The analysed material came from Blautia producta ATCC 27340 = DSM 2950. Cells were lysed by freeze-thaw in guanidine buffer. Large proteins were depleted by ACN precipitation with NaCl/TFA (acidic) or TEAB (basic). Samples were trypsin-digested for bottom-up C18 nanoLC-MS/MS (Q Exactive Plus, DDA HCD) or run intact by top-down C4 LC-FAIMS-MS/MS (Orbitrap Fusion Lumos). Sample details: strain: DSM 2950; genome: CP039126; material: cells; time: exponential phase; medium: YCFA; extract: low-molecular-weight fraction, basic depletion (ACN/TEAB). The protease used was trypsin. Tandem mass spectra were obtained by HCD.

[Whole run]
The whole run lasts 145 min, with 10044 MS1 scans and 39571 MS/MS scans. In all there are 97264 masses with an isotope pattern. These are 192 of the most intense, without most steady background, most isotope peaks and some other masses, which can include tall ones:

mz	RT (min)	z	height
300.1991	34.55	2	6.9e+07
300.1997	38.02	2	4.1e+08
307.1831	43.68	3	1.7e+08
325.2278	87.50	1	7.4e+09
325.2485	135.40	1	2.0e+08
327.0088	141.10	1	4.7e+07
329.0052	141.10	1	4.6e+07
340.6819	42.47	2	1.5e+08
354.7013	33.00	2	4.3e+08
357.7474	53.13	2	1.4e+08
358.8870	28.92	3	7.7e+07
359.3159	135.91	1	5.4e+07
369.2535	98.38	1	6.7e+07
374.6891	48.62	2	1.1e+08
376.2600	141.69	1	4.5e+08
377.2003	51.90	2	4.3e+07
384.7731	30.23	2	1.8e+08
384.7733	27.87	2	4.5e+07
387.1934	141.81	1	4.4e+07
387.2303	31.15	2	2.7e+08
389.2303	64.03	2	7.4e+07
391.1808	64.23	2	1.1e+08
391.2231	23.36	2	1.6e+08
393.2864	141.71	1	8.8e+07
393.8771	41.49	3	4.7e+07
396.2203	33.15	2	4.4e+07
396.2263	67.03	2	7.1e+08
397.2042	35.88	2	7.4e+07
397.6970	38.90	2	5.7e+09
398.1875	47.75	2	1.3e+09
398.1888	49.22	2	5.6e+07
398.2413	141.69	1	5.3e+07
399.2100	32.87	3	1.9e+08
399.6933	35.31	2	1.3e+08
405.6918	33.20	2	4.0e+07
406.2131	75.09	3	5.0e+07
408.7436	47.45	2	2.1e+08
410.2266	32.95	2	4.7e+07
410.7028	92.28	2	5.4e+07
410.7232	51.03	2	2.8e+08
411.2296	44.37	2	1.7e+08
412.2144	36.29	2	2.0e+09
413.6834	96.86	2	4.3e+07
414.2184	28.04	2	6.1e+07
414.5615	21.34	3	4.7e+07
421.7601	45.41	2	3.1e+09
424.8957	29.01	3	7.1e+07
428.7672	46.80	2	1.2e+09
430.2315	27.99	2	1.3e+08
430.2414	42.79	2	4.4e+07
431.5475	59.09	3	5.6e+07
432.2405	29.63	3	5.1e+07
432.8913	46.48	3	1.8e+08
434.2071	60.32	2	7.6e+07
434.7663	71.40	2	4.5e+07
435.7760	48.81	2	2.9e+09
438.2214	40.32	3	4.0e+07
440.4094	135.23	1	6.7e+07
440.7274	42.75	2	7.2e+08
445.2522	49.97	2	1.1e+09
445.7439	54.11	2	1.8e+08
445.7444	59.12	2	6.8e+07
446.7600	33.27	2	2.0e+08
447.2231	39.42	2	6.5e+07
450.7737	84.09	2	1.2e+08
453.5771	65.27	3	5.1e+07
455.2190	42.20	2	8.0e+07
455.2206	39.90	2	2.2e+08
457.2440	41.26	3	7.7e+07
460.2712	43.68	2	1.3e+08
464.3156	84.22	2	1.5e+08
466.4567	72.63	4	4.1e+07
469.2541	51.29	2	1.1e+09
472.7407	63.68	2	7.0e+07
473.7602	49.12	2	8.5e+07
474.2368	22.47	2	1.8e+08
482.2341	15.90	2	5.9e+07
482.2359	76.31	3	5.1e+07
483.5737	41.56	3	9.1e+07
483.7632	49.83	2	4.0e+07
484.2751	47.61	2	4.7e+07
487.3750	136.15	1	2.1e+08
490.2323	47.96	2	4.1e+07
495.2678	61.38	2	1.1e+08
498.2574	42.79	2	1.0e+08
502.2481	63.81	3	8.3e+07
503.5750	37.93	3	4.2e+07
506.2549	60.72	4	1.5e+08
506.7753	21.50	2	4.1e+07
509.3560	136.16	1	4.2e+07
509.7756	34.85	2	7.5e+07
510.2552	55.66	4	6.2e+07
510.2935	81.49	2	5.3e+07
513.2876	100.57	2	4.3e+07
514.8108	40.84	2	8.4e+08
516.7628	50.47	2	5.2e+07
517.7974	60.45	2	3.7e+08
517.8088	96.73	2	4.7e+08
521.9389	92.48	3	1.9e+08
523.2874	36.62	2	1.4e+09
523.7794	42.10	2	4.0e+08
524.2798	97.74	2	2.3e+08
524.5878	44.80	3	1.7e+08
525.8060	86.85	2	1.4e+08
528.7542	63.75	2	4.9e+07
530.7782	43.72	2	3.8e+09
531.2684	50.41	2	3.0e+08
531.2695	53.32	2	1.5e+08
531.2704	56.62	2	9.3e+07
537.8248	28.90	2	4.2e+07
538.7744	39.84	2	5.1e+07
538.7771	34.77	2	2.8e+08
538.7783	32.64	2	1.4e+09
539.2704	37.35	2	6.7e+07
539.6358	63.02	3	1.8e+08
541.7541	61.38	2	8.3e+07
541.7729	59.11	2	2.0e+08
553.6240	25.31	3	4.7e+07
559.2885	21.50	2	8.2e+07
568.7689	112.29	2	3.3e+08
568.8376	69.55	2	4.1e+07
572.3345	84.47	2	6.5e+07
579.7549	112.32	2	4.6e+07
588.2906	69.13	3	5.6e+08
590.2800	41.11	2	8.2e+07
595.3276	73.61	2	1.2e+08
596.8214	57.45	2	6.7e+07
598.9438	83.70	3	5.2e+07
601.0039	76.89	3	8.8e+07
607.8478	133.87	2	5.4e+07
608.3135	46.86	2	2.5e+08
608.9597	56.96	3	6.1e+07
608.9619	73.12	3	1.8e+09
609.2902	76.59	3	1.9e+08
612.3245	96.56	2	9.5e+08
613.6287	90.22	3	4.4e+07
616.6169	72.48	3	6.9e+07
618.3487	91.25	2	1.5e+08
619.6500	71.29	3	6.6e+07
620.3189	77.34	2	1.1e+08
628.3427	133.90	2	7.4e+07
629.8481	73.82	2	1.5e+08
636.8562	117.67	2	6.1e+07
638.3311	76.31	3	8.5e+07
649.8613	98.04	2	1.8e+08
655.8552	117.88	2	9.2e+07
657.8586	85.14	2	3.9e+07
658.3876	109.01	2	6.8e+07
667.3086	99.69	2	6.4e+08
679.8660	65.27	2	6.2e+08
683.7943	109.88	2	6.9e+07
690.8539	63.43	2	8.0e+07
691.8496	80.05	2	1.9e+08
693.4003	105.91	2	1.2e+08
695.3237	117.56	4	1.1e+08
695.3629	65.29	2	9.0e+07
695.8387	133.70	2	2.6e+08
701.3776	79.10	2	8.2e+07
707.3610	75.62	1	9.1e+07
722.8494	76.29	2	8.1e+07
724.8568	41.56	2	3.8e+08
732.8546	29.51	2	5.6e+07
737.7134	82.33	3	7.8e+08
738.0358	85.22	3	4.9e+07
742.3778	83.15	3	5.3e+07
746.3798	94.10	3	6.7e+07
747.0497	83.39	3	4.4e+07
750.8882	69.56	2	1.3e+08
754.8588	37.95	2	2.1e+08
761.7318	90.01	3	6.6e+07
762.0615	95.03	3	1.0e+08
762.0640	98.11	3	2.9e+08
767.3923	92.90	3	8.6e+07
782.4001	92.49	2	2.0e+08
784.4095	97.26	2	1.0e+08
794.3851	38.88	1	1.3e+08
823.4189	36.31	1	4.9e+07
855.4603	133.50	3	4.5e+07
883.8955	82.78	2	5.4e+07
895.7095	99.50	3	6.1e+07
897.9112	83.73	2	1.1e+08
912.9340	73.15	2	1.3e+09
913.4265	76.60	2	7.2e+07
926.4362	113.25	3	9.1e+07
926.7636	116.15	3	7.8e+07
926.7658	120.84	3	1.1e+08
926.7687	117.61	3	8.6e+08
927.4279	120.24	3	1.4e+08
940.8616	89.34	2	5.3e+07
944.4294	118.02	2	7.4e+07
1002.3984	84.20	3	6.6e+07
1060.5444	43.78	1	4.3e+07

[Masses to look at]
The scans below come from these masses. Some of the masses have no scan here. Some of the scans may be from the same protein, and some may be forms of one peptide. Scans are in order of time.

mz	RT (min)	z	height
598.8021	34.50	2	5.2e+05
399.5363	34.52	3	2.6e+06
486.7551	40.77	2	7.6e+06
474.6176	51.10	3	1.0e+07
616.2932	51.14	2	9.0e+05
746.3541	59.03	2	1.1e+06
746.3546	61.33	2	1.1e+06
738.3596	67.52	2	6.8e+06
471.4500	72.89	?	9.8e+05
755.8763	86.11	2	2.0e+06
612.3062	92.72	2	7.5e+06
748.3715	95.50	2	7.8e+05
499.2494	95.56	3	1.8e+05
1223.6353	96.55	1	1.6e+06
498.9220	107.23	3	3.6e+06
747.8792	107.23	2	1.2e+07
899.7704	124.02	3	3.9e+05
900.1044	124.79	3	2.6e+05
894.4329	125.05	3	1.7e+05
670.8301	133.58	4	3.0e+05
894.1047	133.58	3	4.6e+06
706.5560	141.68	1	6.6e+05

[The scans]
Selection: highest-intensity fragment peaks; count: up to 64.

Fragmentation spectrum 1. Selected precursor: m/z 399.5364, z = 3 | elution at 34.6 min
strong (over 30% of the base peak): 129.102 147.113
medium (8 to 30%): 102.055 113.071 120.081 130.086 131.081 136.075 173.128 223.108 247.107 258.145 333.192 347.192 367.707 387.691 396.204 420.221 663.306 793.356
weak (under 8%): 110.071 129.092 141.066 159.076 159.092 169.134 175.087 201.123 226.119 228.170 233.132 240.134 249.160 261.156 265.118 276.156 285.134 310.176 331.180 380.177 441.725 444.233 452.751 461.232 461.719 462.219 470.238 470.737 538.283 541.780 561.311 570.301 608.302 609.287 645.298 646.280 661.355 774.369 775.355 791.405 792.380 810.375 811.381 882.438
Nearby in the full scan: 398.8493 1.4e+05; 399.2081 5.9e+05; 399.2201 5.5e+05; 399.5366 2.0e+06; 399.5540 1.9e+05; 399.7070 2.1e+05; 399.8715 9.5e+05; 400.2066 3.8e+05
Assignments: 147.113 (y1), 333.192 (y2), 420.221 (y3), 663.306 (y5), 791.405 (y6), 396.204 (y6²⁺), 452.751 (y7²⁺), 129.102 (y1-H2O), 130.086 (y1-NH3), 645.298 (y5-H2O), 646.280 (y5-NH3), 774.369 (y6-NH3), 387.691 (y6-NH3²⁺), 444.233 (y7-NH3²⁺), 102.055 (a1), 265.118 (a2), 136.075 (imm(Y)), 159.092 (imm(W))
Proposed peptide: EYIKNESWK
Conf.: probable
From: UPF0297 protein GXM18_20580 (GXM18_20580, A0ABX6JEF4)

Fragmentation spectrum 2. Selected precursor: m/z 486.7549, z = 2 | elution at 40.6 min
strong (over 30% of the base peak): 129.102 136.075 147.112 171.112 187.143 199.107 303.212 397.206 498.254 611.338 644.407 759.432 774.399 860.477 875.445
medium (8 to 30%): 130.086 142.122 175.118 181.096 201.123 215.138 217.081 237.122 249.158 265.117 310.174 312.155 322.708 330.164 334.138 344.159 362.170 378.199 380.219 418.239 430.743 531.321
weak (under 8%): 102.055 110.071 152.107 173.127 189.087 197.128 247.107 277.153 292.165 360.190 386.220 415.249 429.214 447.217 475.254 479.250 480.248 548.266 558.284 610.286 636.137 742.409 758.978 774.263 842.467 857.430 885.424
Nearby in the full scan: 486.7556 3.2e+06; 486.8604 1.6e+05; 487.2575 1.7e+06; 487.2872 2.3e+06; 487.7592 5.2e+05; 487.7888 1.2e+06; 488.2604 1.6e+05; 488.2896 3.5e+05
Assignments: 147.112 (y1), 310.174 (y2), 397.206 (y3), 498.254 (y4), 611.338 (y5), 774.399 (y6), 875.445 (y7), 199.107 (b2), 362.170 (b3), 475.254 (b4), 129.102 (y1-H2O), 130.086 (y1-NH3), 292.165 (y2-H2O), 480.248 (y4-H2O), 857.430 (y7-H2O), 181.096 (b2-H2O), 344.159 (b3-H2O), 171.112 (a2), 187.143 (int. IT-CO), 189.087 (int. TS), 197.128 (int. IT-H2O), 215.138 (int. IT), 237.122 (int. TY-CO), 247.107 (int. TY-H2O), 249.158 (int. YI-CO), 265.117 (int. TY), 277.153 (int. YI), 360.190 (int. TYI-H2O), 378.199 (int. TYI), 479.250 (int. TYIT), 136.075 (imm(Y))
Proposed peptide: PTYITSYK
Conf.: confident
From: UPF0297 protein GXM18_20580 (GXM18_20580, A0ABX6JEF4)

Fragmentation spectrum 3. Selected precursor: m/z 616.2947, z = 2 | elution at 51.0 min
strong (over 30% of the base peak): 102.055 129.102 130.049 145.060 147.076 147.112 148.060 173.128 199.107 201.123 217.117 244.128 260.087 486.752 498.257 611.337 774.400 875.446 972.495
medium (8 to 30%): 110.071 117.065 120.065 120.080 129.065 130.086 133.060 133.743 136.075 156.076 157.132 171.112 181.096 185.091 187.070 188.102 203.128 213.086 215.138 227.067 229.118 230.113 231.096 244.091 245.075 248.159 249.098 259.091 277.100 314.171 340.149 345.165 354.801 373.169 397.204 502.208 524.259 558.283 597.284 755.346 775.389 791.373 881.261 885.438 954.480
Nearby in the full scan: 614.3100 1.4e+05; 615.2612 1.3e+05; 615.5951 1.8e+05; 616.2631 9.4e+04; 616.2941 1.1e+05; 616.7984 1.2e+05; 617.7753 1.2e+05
Compared with scan 2, the neutral mass is about 259.08 Da heavier. The peaks in common include that scan's y1, y3, y4, y5, y6 and y7.
Assignments: 147.112 (y1), 397.204 (y3), 498.257 (y4), 611.337 (y5), 774.400 (y6), 875.446 (y7), 972.495 (y8), 486.752 (y8²⁺), 145.060 (b2), 260.087 (b3), 129.102 (y1-H2O), 130.086 (y1-NH3), 954.480 (y8-H2O), 117.065 (a2), 136.075 (imm(Y))
Proposed peptide: SGDPTYITSYK
Conf.: confident
From: UPF0297 protein GXM18_20580 (GXM18_20580, A0ABX6JEF4)

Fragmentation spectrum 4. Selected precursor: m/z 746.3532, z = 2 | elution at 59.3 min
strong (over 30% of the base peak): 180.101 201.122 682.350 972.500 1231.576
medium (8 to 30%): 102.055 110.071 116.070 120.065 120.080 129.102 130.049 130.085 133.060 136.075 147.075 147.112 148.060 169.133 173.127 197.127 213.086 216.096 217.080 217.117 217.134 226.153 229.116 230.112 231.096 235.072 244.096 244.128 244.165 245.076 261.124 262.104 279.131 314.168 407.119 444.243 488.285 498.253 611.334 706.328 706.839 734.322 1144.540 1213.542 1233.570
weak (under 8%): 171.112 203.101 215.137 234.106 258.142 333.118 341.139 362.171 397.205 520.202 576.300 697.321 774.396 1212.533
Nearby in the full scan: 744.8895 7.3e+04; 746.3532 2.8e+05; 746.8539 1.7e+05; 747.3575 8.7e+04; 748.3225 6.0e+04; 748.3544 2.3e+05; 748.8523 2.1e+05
Compared with scan 3, the neutral mass is about 260.12 Da heavier. Recurring here: scan 3's y1, y3, y4, y5, y6 and y8. Shifted by that mass: that scan's b3 to 520.202 (b5 here).
Assignments: 147.112 (y1), 397.205 (y3), 498.253 (y4), 611.334 (y5), 774.396 (y6), 972.500 (y8), 1144.540 (y10), 1231.576 (y11), 261.124 (b2), 520.202 (b5), 129.102 (y1-H2O), 130.085 (y1-NH3), 197.127 (b2-CH4SO), 362.171 (int. PTY), 407.119 (int. M(ox)SGD), 576.300 (int. PTYIT), 136.075 (imm(Y))
Proposed peptide: IM(ox)SGDPTYITSYK
Conf.: confident
From: UPF0297 protein GXM18_20580 (GXM18_20580, A0ABX6JEF4)

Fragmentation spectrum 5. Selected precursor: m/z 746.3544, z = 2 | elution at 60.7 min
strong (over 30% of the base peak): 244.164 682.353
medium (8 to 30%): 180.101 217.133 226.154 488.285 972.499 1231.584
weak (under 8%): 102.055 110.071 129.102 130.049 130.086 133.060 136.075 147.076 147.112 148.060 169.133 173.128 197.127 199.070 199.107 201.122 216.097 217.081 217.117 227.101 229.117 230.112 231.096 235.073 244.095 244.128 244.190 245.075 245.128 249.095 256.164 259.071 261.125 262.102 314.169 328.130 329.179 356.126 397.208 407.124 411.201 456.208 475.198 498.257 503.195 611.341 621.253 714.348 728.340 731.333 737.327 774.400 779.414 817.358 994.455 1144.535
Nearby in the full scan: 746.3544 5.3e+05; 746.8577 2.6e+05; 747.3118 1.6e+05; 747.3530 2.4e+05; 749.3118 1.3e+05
The same precursor as scan 4. The peaks in common include scan 4's y1, y3, y4, y5, y6, y8, y10 and y11.
Assignments: 147.112 (y1), 397.208 (y3), 498.257 (y4), 611.341 (y5), 774.400 (y6), 972.499 (y8), 1144.535 (y10), 1231.584 (y11), 261.125 (b2), 994.455 (b9), 129.102 (y1-H2O), 130.086 (y1-NH3), 197.127 (b2-CH4SO), 456.208 (b5-CH4SO), 136.075 (imm(Y))
Proposed peptide: IM(ox)SGDPTYITSYK
Conf.: probable
From: UPF0297 protein GXM18_20580 (GXM18_20580, A0ABX6JEF4)

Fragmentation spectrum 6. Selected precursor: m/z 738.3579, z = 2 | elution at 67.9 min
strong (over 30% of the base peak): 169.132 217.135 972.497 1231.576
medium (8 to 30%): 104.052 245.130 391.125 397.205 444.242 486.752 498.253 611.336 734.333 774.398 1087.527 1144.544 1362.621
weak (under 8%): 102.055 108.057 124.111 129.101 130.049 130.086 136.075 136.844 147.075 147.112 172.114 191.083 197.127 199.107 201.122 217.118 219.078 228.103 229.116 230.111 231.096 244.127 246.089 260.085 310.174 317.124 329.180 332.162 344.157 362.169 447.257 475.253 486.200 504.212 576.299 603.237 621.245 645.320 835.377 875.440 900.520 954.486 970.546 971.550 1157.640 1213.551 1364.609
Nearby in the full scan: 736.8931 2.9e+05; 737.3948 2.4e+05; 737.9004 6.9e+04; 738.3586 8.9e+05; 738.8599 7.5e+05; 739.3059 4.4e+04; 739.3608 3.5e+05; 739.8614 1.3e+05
Compared with scan 4, this peptide measures about 15.99 Da lighter. The peaks in common include scan 4's y1, y3, y4, y5, y6, y8, y10 and y11. Shifted by that mass: scan 4's b2 to 245.130, b5 to 504.212.
Assignments: 147.112 (y1), 310.174 (y2), 397.205 (y3), 498.253 (y4), 611.336 (y5), 774.398 (y6), 875.440 (y7), 972.497 (y8), 486.752 (y8²⁺), 1087.527 (y9), 1144.544 (y10), 1231.576 (y11), 1362.621 (y12), 245.130 (b2), 332.162 (b3), 504.212 (b5), 129.101 (y1-H2O), 130.086 (y1-NH3), 954.486 (y8-H2O), 486.200 (b5-H2O), 217.135 (a2), 191.083 (int. MS-CO), 199.107 (int. PT), 219.078 (int. MS), 260.085 (int. SGD), 344.157 (int. PTY-H2O), 362.169 (int. PTY), 391.125 (int. MSGD), 475.253 (int. PTYI), 576.299 (int. PTYIT), 104.052 (imm(M)), 136.075 (imm(Y))
Proposed peptide: IMSGDPTYITSYK
Conf.: confident
From: UPF0297 protein GXM18_20580 (GXM18_20580, A0ABX6JEF4)

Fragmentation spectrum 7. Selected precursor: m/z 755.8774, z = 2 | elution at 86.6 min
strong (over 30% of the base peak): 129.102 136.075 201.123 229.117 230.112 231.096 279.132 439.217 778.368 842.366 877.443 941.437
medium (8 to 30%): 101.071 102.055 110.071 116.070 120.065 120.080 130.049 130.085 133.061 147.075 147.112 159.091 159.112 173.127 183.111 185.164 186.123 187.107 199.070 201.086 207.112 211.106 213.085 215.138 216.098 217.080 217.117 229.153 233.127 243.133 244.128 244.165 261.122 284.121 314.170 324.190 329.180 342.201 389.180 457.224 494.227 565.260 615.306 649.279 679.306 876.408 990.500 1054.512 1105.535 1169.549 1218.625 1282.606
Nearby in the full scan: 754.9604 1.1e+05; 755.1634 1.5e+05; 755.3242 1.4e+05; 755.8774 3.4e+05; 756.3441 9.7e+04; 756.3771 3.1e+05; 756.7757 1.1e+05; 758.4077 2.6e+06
Assignments: 147.112 (y1), 494.227 (y4), 565.260 (y5), 679.306 (y6), 842.366 (y7), 941.437 (y8), 1054.512 (y9), 1169.549 (y10), 229.117 (b2), 342.201 (b3), 457.224 (b4), 129.102 (y1-H2O), 130.085 (y1-NH3), 329.180 (y3-H2O), 615.306 (y6-CH4SO), 778.368 (y7-CH4SO), 877.443 (y8-CH4SO), 1218.625 (y11-CH4SO), 211.106 (b2-H2O), 324.190 (b3-H2O), 439.217 (b4-H2O), 102.055 (a1), 201.123 (a2), 136.075 (imm(Y))
Proposed peptide: EVLDLVYNAM(ox)AEK
Conf.: confident
From: UPF0297 protein GXM18_20580 (GXM18_20580, A0ABX6JEF4)

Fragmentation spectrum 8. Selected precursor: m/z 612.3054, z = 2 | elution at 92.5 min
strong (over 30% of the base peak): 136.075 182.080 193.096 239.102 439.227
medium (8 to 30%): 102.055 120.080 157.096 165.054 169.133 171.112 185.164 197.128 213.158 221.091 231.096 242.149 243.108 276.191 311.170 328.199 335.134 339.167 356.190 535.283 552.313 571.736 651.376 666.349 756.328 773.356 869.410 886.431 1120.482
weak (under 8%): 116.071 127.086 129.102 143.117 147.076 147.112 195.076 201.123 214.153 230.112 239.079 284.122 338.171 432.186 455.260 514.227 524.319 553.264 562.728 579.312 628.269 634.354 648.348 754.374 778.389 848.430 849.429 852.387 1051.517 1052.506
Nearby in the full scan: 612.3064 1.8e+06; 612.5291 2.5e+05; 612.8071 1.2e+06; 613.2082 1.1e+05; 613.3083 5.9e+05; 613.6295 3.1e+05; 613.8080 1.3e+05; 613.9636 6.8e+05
Assignments: 182.080 (y1), 239.102 (y2), 338.171 (y3), 579.312 (y5), 221.091 (b2), 335.134 (b3), 432.186 (b4), 773.356 (b7), 886.431 (b8), 514.227 (b5-NH3), 628.269 (b6-NH3), 756.328 (b7-NH3), 869.410 (b8-NH3), 193.096 (a2), 129.102 (int. VG-CO), 157.096 (int. VG), 169.133 (int. PV-CO), 185.164 (int. IV-CO), 197.128 (int. PV), 213.158 (int. IV), 214.153 (int. QI-CO), 242.149 (int. QI), 243.108 (int. NQ), 311.170 (int. NPV), 356.190 (int. NQI), 439.227 (int. PVNQ), 455.260 (int. VNQI), 552.313 (int. PVNQI), 651.376 (int. PVNQIV), 136.075 (imm(Y))
Proposed peptide: GYNPVNQIVGY
Conf.: confident
From: UPF0297 protein GXM18_20580 (GXM18_20580, A0ABX6JEF4)

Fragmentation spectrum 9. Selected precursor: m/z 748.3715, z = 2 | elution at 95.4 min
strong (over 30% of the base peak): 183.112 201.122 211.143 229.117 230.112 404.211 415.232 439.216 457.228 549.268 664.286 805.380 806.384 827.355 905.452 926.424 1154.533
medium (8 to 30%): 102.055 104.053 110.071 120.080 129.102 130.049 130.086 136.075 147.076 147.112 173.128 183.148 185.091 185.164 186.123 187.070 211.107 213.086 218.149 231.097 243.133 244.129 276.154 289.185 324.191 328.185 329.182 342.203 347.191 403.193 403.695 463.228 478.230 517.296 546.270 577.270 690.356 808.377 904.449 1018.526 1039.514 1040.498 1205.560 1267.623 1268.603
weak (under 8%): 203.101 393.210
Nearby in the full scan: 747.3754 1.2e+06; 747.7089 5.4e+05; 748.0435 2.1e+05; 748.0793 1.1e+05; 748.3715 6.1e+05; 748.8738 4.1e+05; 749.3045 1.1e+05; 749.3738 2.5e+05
Relative to scan 7, the neutral mass is about 15.01 Da lighter. Recurring here: scan 7's b2, b3, b4 and y1. Shifted by that mass: that scan's y6 to 664.286, y7 to 827.355, y8 to 926.424, y9 to 1039.514, y10 to 1154.533.
Assignments: 147.112 (y1), 276.154 (y2), 347.191 (y3), 478.230 (y4), 549.268 (y5), 664.286 (y6), 827.355 (y7), 926.424 (y8), 1039.514 (y9), 1154.533 (y10), 1267.623 (y11), 229.117 (b2), 342.203 (b3), 457.228 (b4), 129.102 (y1-H2O), 130.086 (y1-NH3), 329.182 (y3-H2O), 211.107 (b2-H2O), 324.191 (b3-H2O), 439.216 (b4-H2O), 102.055 (a1), 201.122 (a2), 187.070 (int. N(deam)A), 328.185 (int. VLD), 104.053 (imm(M)), 136.075 (imm(Y))
Proposed peptide: EVLDLVYN(deam)AMAEK
Conf.: confident
From: UPF0297 protein GXM18_20580 (GXM18_20580, A0ABX6JEF4)

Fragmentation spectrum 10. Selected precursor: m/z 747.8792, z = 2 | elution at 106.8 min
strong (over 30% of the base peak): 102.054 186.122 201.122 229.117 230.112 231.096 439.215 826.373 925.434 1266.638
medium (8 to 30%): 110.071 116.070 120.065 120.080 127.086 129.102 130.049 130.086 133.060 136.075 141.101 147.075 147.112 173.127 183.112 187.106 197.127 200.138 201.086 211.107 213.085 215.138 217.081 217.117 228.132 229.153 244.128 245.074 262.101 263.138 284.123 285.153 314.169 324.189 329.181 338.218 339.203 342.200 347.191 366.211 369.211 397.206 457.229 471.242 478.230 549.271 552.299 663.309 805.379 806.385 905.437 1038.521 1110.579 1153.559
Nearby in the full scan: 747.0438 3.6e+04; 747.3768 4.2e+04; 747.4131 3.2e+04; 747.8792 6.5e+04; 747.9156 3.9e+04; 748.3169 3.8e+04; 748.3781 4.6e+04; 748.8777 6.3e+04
Against scan 9, the neutral mass is about 0.98 Da lighter. Recurring here: that scan's b2, b3, b4, y1, y3, y4 and y5. Moved by the same mass: that scan's y6 to 663.309, y7 to 826.373, y8 to 925.434, y9 to 1038.521, y10 to 1153.559.
Assignments: 147.112 (y1), 347.191 (y3), 478.230 (y4), 549.271 (y5), 663.309 (y6), 826.373 (y7), 925.434 (y8), 1038.521 (y9), 1153.559 (y10), 1266.638 (y11), 229.117 (b2), 342.200 (b3), 457.229 (b4), 129.102 (y1-H2O), 130.086 (y1-NH3), 329.181 (y3-H2O), 211.107 (b2-H2O), 324.189 (b3-H2O), 439.215 (b4-H2O), 552.299 (b5-H2O), 102.054 (a1), 201.122 (a2), 201.086 (int. AE), 263.138 (int. VY), 136.075 (imm(Y))
Proposed peptide: EVLDLVYNAMAEK
Conf.: confident
From: UPF0297 protein GXM18_20580 (GXM18_20580, A0ABX6JEF4)

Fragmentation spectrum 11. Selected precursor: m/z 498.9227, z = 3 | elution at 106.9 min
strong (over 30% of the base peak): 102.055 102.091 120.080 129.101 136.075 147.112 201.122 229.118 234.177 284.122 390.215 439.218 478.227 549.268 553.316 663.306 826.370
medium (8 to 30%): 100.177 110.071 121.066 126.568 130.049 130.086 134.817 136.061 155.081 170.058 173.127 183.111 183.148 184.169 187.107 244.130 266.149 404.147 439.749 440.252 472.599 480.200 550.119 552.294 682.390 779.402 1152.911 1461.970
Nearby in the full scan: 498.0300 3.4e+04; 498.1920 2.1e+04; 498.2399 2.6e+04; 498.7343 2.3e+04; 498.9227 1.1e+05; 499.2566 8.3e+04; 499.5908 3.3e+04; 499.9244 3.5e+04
The same neutral mass as scan 10, at another charge and at about the same time. Shared peaks include scan 10's b2, y1, y4, y5, y6 and y7.
Assignments: 147.112 (y1), 478.227 (y4), 549.268 (y5), 663.306 (y6), 826.370 (y7), 229.118 (b2), 129.101 (y1-H2O), 130.086 (y1-NH3), 439.218 (b4-H2O), 552.294 (b5-H2O), 102.055 (a1), 201.122 (a2), 136.075 (imm(Y))
Proposed peptide: EVLDLVYNAMAEK
Conf.: confident
From: UPF0297 protein GXM18_20580 (GXM18_20580, A0ABX6JEF4)

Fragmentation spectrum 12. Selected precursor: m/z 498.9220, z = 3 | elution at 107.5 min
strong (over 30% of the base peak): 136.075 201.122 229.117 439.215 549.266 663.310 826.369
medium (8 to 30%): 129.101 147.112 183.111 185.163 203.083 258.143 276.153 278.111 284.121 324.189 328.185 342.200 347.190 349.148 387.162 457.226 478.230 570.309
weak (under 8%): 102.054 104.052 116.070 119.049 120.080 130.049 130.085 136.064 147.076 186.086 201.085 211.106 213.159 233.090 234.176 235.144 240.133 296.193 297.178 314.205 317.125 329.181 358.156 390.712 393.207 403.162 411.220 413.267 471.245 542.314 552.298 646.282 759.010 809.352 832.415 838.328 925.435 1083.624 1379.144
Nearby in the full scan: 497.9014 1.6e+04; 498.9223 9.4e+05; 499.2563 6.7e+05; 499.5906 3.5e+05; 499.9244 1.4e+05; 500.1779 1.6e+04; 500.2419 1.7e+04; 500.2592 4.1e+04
The same neutral mass as scan 10, at another charge. Shared peaks include scan 10's b4, y1, y3, y4, y5, y6, y7 and y8.
Assignments: 147.112 (y1), 276.153 (y2), 347.190 (y3), 478.230 (y4), 549.266 (y5), 663.310 (y6), 826.369 (y7), 925.435 (y8), 229.117 (b2), 342.200 (b3), 457.226 (b4), 570.309 (b5), 129.101 (y1-H2O), 130.085 (y1-NH3), 258.143 (y2-H2O), 329.181 (y3-H2O), 646.282 (y6-NH3), 211.106 (b2-H2O), 324.189 (b3-H2O), 439.215 (b4-H2O), 552.298 (b5-H2O), 102.054 (a1), 201.122 (a2), 314.205 (a3), 542.314 (a5), 185.163 (int. VL-CO), 186.086 (int. NA), 201.085 (int. AE), 203.083 (int. AM), 213.159 (int. VL), 278.111 (int. YN), 317.125 (int. NAM), 328.185 (int. VLD), 349.148 (int. YNA), 403.162 (int. AMAE), 104.052 (imm(M)), 136.075 (imm(Y))
Proposed peptide: EVLDLVYNAMAEK
Conf.: confident
From: UPF0297 protein GXM18_20580 (GXM18_20580, A0ABX6JEF4)

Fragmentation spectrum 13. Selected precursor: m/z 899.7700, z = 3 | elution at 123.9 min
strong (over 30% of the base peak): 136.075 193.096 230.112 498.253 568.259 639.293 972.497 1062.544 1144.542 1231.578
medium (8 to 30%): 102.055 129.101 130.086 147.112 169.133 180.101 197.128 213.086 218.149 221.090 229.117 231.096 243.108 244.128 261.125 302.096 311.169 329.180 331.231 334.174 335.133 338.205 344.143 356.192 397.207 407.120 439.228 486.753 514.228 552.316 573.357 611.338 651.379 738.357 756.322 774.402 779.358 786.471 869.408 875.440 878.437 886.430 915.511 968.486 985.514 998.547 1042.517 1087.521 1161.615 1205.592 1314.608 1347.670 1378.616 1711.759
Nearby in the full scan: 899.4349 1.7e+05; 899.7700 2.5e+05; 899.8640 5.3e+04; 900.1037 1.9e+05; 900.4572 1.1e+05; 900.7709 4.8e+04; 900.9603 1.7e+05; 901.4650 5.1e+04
Assignments: 147.112 (y1), 397.207 (y3), 498.253 (y4), 611.338 (y5), 774.402 (y6), 875.440 (y7), 972.497 (y8), 486.753 (y8²⁺), 1087.521 (y9), 1144.542 (y10), 1231.578 (y11), 1378.616 (y12), 1711.759 (y15), 221.090 (b2), 335.133 (b3), 886.430 (b8), 985.514 (b9), 1042.517 (b10), 1205.592 (b11), 129.101 (y1-H2O), 130.086 (y1-NH3), 1314.608 (y12-CH4SO), 514.228 (b5-NH3), 756.322 (b7-NH3), 869.408 (b8-NH3), 968.486 (b9-NH3), 193.096 (a2), 169.133 (int. PV-CO), 197.128 (int. PV), 213.086 (int. DP), 243.108 (int. NQ), 261.125 (int. IM(ox)), 311.169 (int. NPV), 334.174 (int. GYI), 356.192 (int. NQI), 407.120 (int. M(ox)SGD), 439.228 (int. PVNQ), 651.379 (int. PVNQIV), 136.075 (imm(Y))
Proposed peptide: GYNPVNQIVGYIM(ox)SGDPTYITSYK with an M+1 precursor
Conf.: confident
From: UPF0297 protein GXM18_20580 (GXM18_20580, A0ABX6JEF4)

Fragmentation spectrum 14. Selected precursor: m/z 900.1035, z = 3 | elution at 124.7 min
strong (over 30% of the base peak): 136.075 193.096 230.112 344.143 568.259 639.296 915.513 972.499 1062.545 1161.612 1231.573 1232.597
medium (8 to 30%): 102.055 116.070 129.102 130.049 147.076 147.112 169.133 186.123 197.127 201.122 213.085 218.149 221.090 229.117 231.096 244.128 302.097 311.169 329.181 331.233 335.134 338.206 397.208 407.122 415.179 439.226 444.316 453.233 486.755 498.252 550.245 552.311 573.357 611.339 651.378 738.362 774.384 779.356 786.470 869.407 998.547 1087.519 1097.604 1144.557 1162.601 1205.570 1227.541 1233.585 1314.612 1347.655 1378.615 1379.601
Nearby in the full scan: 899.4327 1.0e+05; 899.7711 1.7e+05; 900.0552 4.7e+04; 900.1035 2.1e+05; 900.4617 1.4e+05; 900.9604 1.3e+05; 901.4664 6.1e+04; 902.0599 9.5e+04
Assignments: 147.112 (y1), 397.208 (y3), 498.252 (y4), 611.339 (y5), 972.499 (y8), 486.755 (y8²⁺), 1087.519 (y9), 1144.557 (y10), 1231.573 (y11), 1378.615 (y12), 221.090 (b2), 335.134 (b3), 129.102 (y1-H2O), 147.076 (y2-NH3²⁺), 1314.612 (y12-CH4SO), 869.407 (b8-NH3), 193.096 (a2), 311.169 (int. NPV), 407.122 (int. M(ox)SGD), 439.226 (int. PVNQ), 552.311 (int. PVNQI), 651.378 (int. PVNQIV), 136.075 (imm(Y))
Proposed peptide: GYNPVNQIVGYIM(ox)SGDPTYITSYK with an M+2 precursor
Conf.: probable
From: UPF0297 protein GXM18_20580 (GXM18_20580, A0ABX6JEF4)

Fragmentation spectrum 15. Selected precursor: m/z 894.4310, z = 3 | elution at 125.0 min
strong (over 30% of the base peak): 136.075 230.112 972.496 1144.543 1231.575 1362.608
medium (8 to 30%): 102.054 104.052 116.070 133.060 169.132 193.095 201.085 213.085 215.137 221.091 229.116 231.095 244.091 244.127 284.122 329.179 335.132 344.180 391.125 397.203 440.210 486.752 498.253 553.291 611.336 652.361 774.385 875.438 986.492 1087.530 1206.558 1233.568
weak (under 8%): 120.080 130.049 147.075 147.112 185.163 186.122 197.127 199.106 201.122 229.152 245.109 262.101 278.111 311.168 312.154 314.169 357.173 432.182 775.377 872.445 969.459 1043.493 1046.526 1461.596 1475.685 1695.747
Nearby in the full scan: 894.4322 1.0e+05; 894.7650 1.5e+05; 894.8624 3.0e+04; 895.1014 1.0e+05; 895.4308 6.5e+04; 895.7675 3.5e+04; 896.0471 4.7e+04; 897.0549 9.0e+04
Relative to scan 6, the neutral mass is about 1205.57 Da heavier. The peaks in common include scan 6's y6, y7, y8, y8²⁺, y9, y10, y11 and y12.
Assignments: 147.112 (y1), 397.203 (y3), 199.106 (y3²⁺), 498.253 (y4), 611.336 (y5), 774.385 (y6), 875.438 (y7), 972.496 (y8), 486.752 (y8²⁺), 1087.530 (y9), 1144.543 (y10), 1231.575 (y11), 1362.608 (y12), 1475.685 (y13), 1695.747 (y15), 221.091 (b2), 335.132 (b3), 432.182 (b4), 986.492 (b9), 1043.493 (b10), 1206.558 (b11), 147.075 (y2-NH3²⁺), 969.459 (b9-NH3), 193.095 (a2), 169.132 (int. PV-CO), 197.127 (int. PV), 213.085 (int. DP), 215.137 (int. IT), 244.091 (int. N(deam)Q), 278.111 (int. YN), 311.168 (int. NPV), 312.154 (int. PVN(deam)), 357.173 (int. N(deam)QI), 391.125 (int. MSGD), 440.210 (int. PVN(deam)Q), 553.291 (int. PVN(deam)QI), 652.361 (int. PVN(deam)QIV), 104.052 (imm(M)), 136.075 (imm(Y))
Proposed peptide: GYNPVN(deam)QIVGYIMSGDPTYITSYK
Conf.: possible
Next best: GYNPVNQ(deam)IVGYIMSGDPTYITSYK [possible]
From: UPF0297 protein GXM18_20580 (GXM18_20580, A0ABX6JEF4)

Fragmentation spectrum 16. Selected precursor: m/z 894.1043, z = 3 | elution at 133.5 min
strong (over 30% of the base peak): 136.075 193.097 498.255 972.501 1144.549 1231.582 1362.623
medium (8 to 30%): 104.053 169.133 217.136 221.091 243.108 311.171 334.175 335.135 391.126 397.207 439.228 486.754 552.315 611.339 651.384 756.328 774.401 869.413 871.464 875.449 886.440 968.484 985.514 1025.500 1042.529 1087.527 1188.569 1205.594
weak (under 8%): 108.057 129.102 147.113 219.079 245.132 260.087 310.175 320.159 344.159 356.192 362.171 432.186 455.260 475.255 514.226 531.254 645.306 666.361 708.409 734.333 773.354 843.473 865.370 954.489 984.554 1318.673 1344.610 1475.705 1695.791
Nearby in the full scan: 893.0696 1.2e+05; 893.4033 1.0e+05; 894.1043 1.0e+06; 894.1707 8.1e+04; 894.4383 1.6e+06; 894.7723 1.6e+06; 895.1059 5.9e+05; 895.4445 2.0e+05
Relative to scan 6, this peptide measures about 1204.59 Da heavier. Shared peaks include that scan's y6, y7, y8, y8²⁺, y9, y10, y11 and y12.
Assignments: 147.113 (y1), 310.175 (y2), 397.207 (y3), 498.255 (y4), 611.339 (y5), 774.401 (y6), 875.449 (y7), 972.501 (y8), 486.754 (y8²⁺), 1087.527 (y9), 1144.549 (y10), 1231.582 (y11), 1362.623 (y12), 1475.705 (y13), 1695.791 (y15), 221.091 (b2), 335.135 (b3), 432.186 (b4), 531.254 (b5), 773.354 (b7), 886.440 (b8), 985.514 (b9), 1042.529 (b10), 1205.594 (b11), 1318.673 (b12), 129.102 (y1-H2O), 1344.610 (y12-H2O), 514.226 (b5-NH3), 756.328 (b7-NH3), 869.413 (b8-NH3), 968.484 (b9-NH3), 1025.500 (b10-NH3), 1188.569 (b11-NH3), 193.097 (a2), 217.136 (int. IM-CO), 219.079 (int. MS), 243.108 (int. NQ), 245.132 (int. IM), 260.087 (int. SGD), 311.171 (int. NPV), 320.159 (int. VGY), 334.175 (int. GYI), 344.159 (int. PTY-H2O), 356.192 (int. NQI), 362.171 (int. PTY), 391.126 (int. MSGD), 439.228 (int. PVNQ), 455.260 (int. VNQI), 475.255 (int. PTYI), 552.315 (int. PVNQI), 651.384 (int. PVNQIV), 104.053 (imm(M)), 136.075 (imm(Y))
Proposed peptide: GYNPVNQIVGYIMSGDPTYITSYK
Conf.: confident
From: UPF0297 protein GXM18_20580 (GXM18_20580, A0ABX6JEF4)

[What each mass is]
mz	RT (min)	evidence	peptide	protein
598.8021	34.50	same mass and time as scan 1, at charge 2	EYIKNESWK	UPF0297 protein GXM18_20580 (A0ABX6JEF4)
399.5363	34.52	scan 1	EYIKNESWK	UPF0297 protein GXM18_20580 (A0ABX6JEF4)
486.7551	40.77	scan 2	PTYITSYK	UPF0297 protein GXM18_20580 (A0ABX6JEF4)
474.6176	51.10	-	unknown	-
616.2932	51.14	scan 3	SGDPTYITSYK	UPF0297 protein GXM18_20580 (A0ABX6JEF4)
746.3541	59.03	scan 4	IM(ox)SGDPTYITSYK	UPF0297 protein GXM18_20580 (A0ABX6JEF4)
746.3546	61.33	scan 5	IM(ox)SGDPTYITSYK	UPF0297 protein GXM18_20580 (A0ABX6JEF4)
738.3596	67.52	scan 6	IMSGDPTYITSYK	UPF0297 protein GXM18_20580 (A0ABX6JEF4)
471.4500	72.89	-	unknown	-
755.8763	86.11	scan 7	EVLDLVYNAM(ox)AEK	UPF0297 protein GXM18_20580 (A0ABX6JEF4)
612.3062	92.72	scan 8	GYNPVNQIVGY	UPF0297 protein GXM18_20580 (A0ABX6JEF4)
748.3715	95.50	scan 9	EVLDLVYN(deam)AMAEK	UPF0297 protein GXM18_20580 (A0ABX6JEF4)
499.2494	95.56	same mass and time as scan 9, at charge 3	EVLDLVYN(deam)AMAEK	UPF0297 protein GXM18_20580 (A0ABX6JEF4)
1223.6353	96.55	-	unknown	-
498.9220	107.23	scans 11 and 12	EVLDLVYNAMAEK	UPF0297 protein GXM18_20580 (A0ABX6JEF4)
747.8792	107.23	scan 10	EVLDLVYNAMAEK	UPF0297 protein GXM18_20580 (A0ABX6JEF4)
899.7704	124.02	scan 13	GYNPVNQIVGYIM(ox)SGDPTYITSYK with an M+1 precursor	UPF0297 protein GXM18_20580 (A0ABX6JEF4)
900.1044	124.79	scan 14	GYNPVNQIVGYIM(ox)SGDPTYITSYK with an M+2 precursor	UPF0297 protein GXM18_20580 (A0ABX6JEF4)
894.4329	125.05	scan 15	GYNPVN(deam)QIVGYIMSGDPTYITSYK (site uncertain)	UPF0297 protein GXM18_20580 (A0ABX6JEF4)
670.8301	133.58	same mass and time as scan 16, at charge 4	GYNPVNQIVGYIMSGDPTYITSYK	UPF0297 protein GXM18_20580 (A0ABX6JEF4)
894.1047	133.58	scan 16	GYNPVNQIVGYIMSGDPTYITSYK	UPF0297 protein GXM18_20580 (A0ABX6JEF4)
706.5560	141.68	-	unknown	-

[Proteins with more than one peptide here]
- Scans 1, 2, 3, 4, 5, 6, 7, 8, 9, 10, 11, 12, 13, 14, 15 and 16: 7 peptides of UPF0297 protein GXM18_20580 (GXM18_20580, A0ABX6JEF4). These scans cover residues 23-59 and 80-88 of its 90 residues.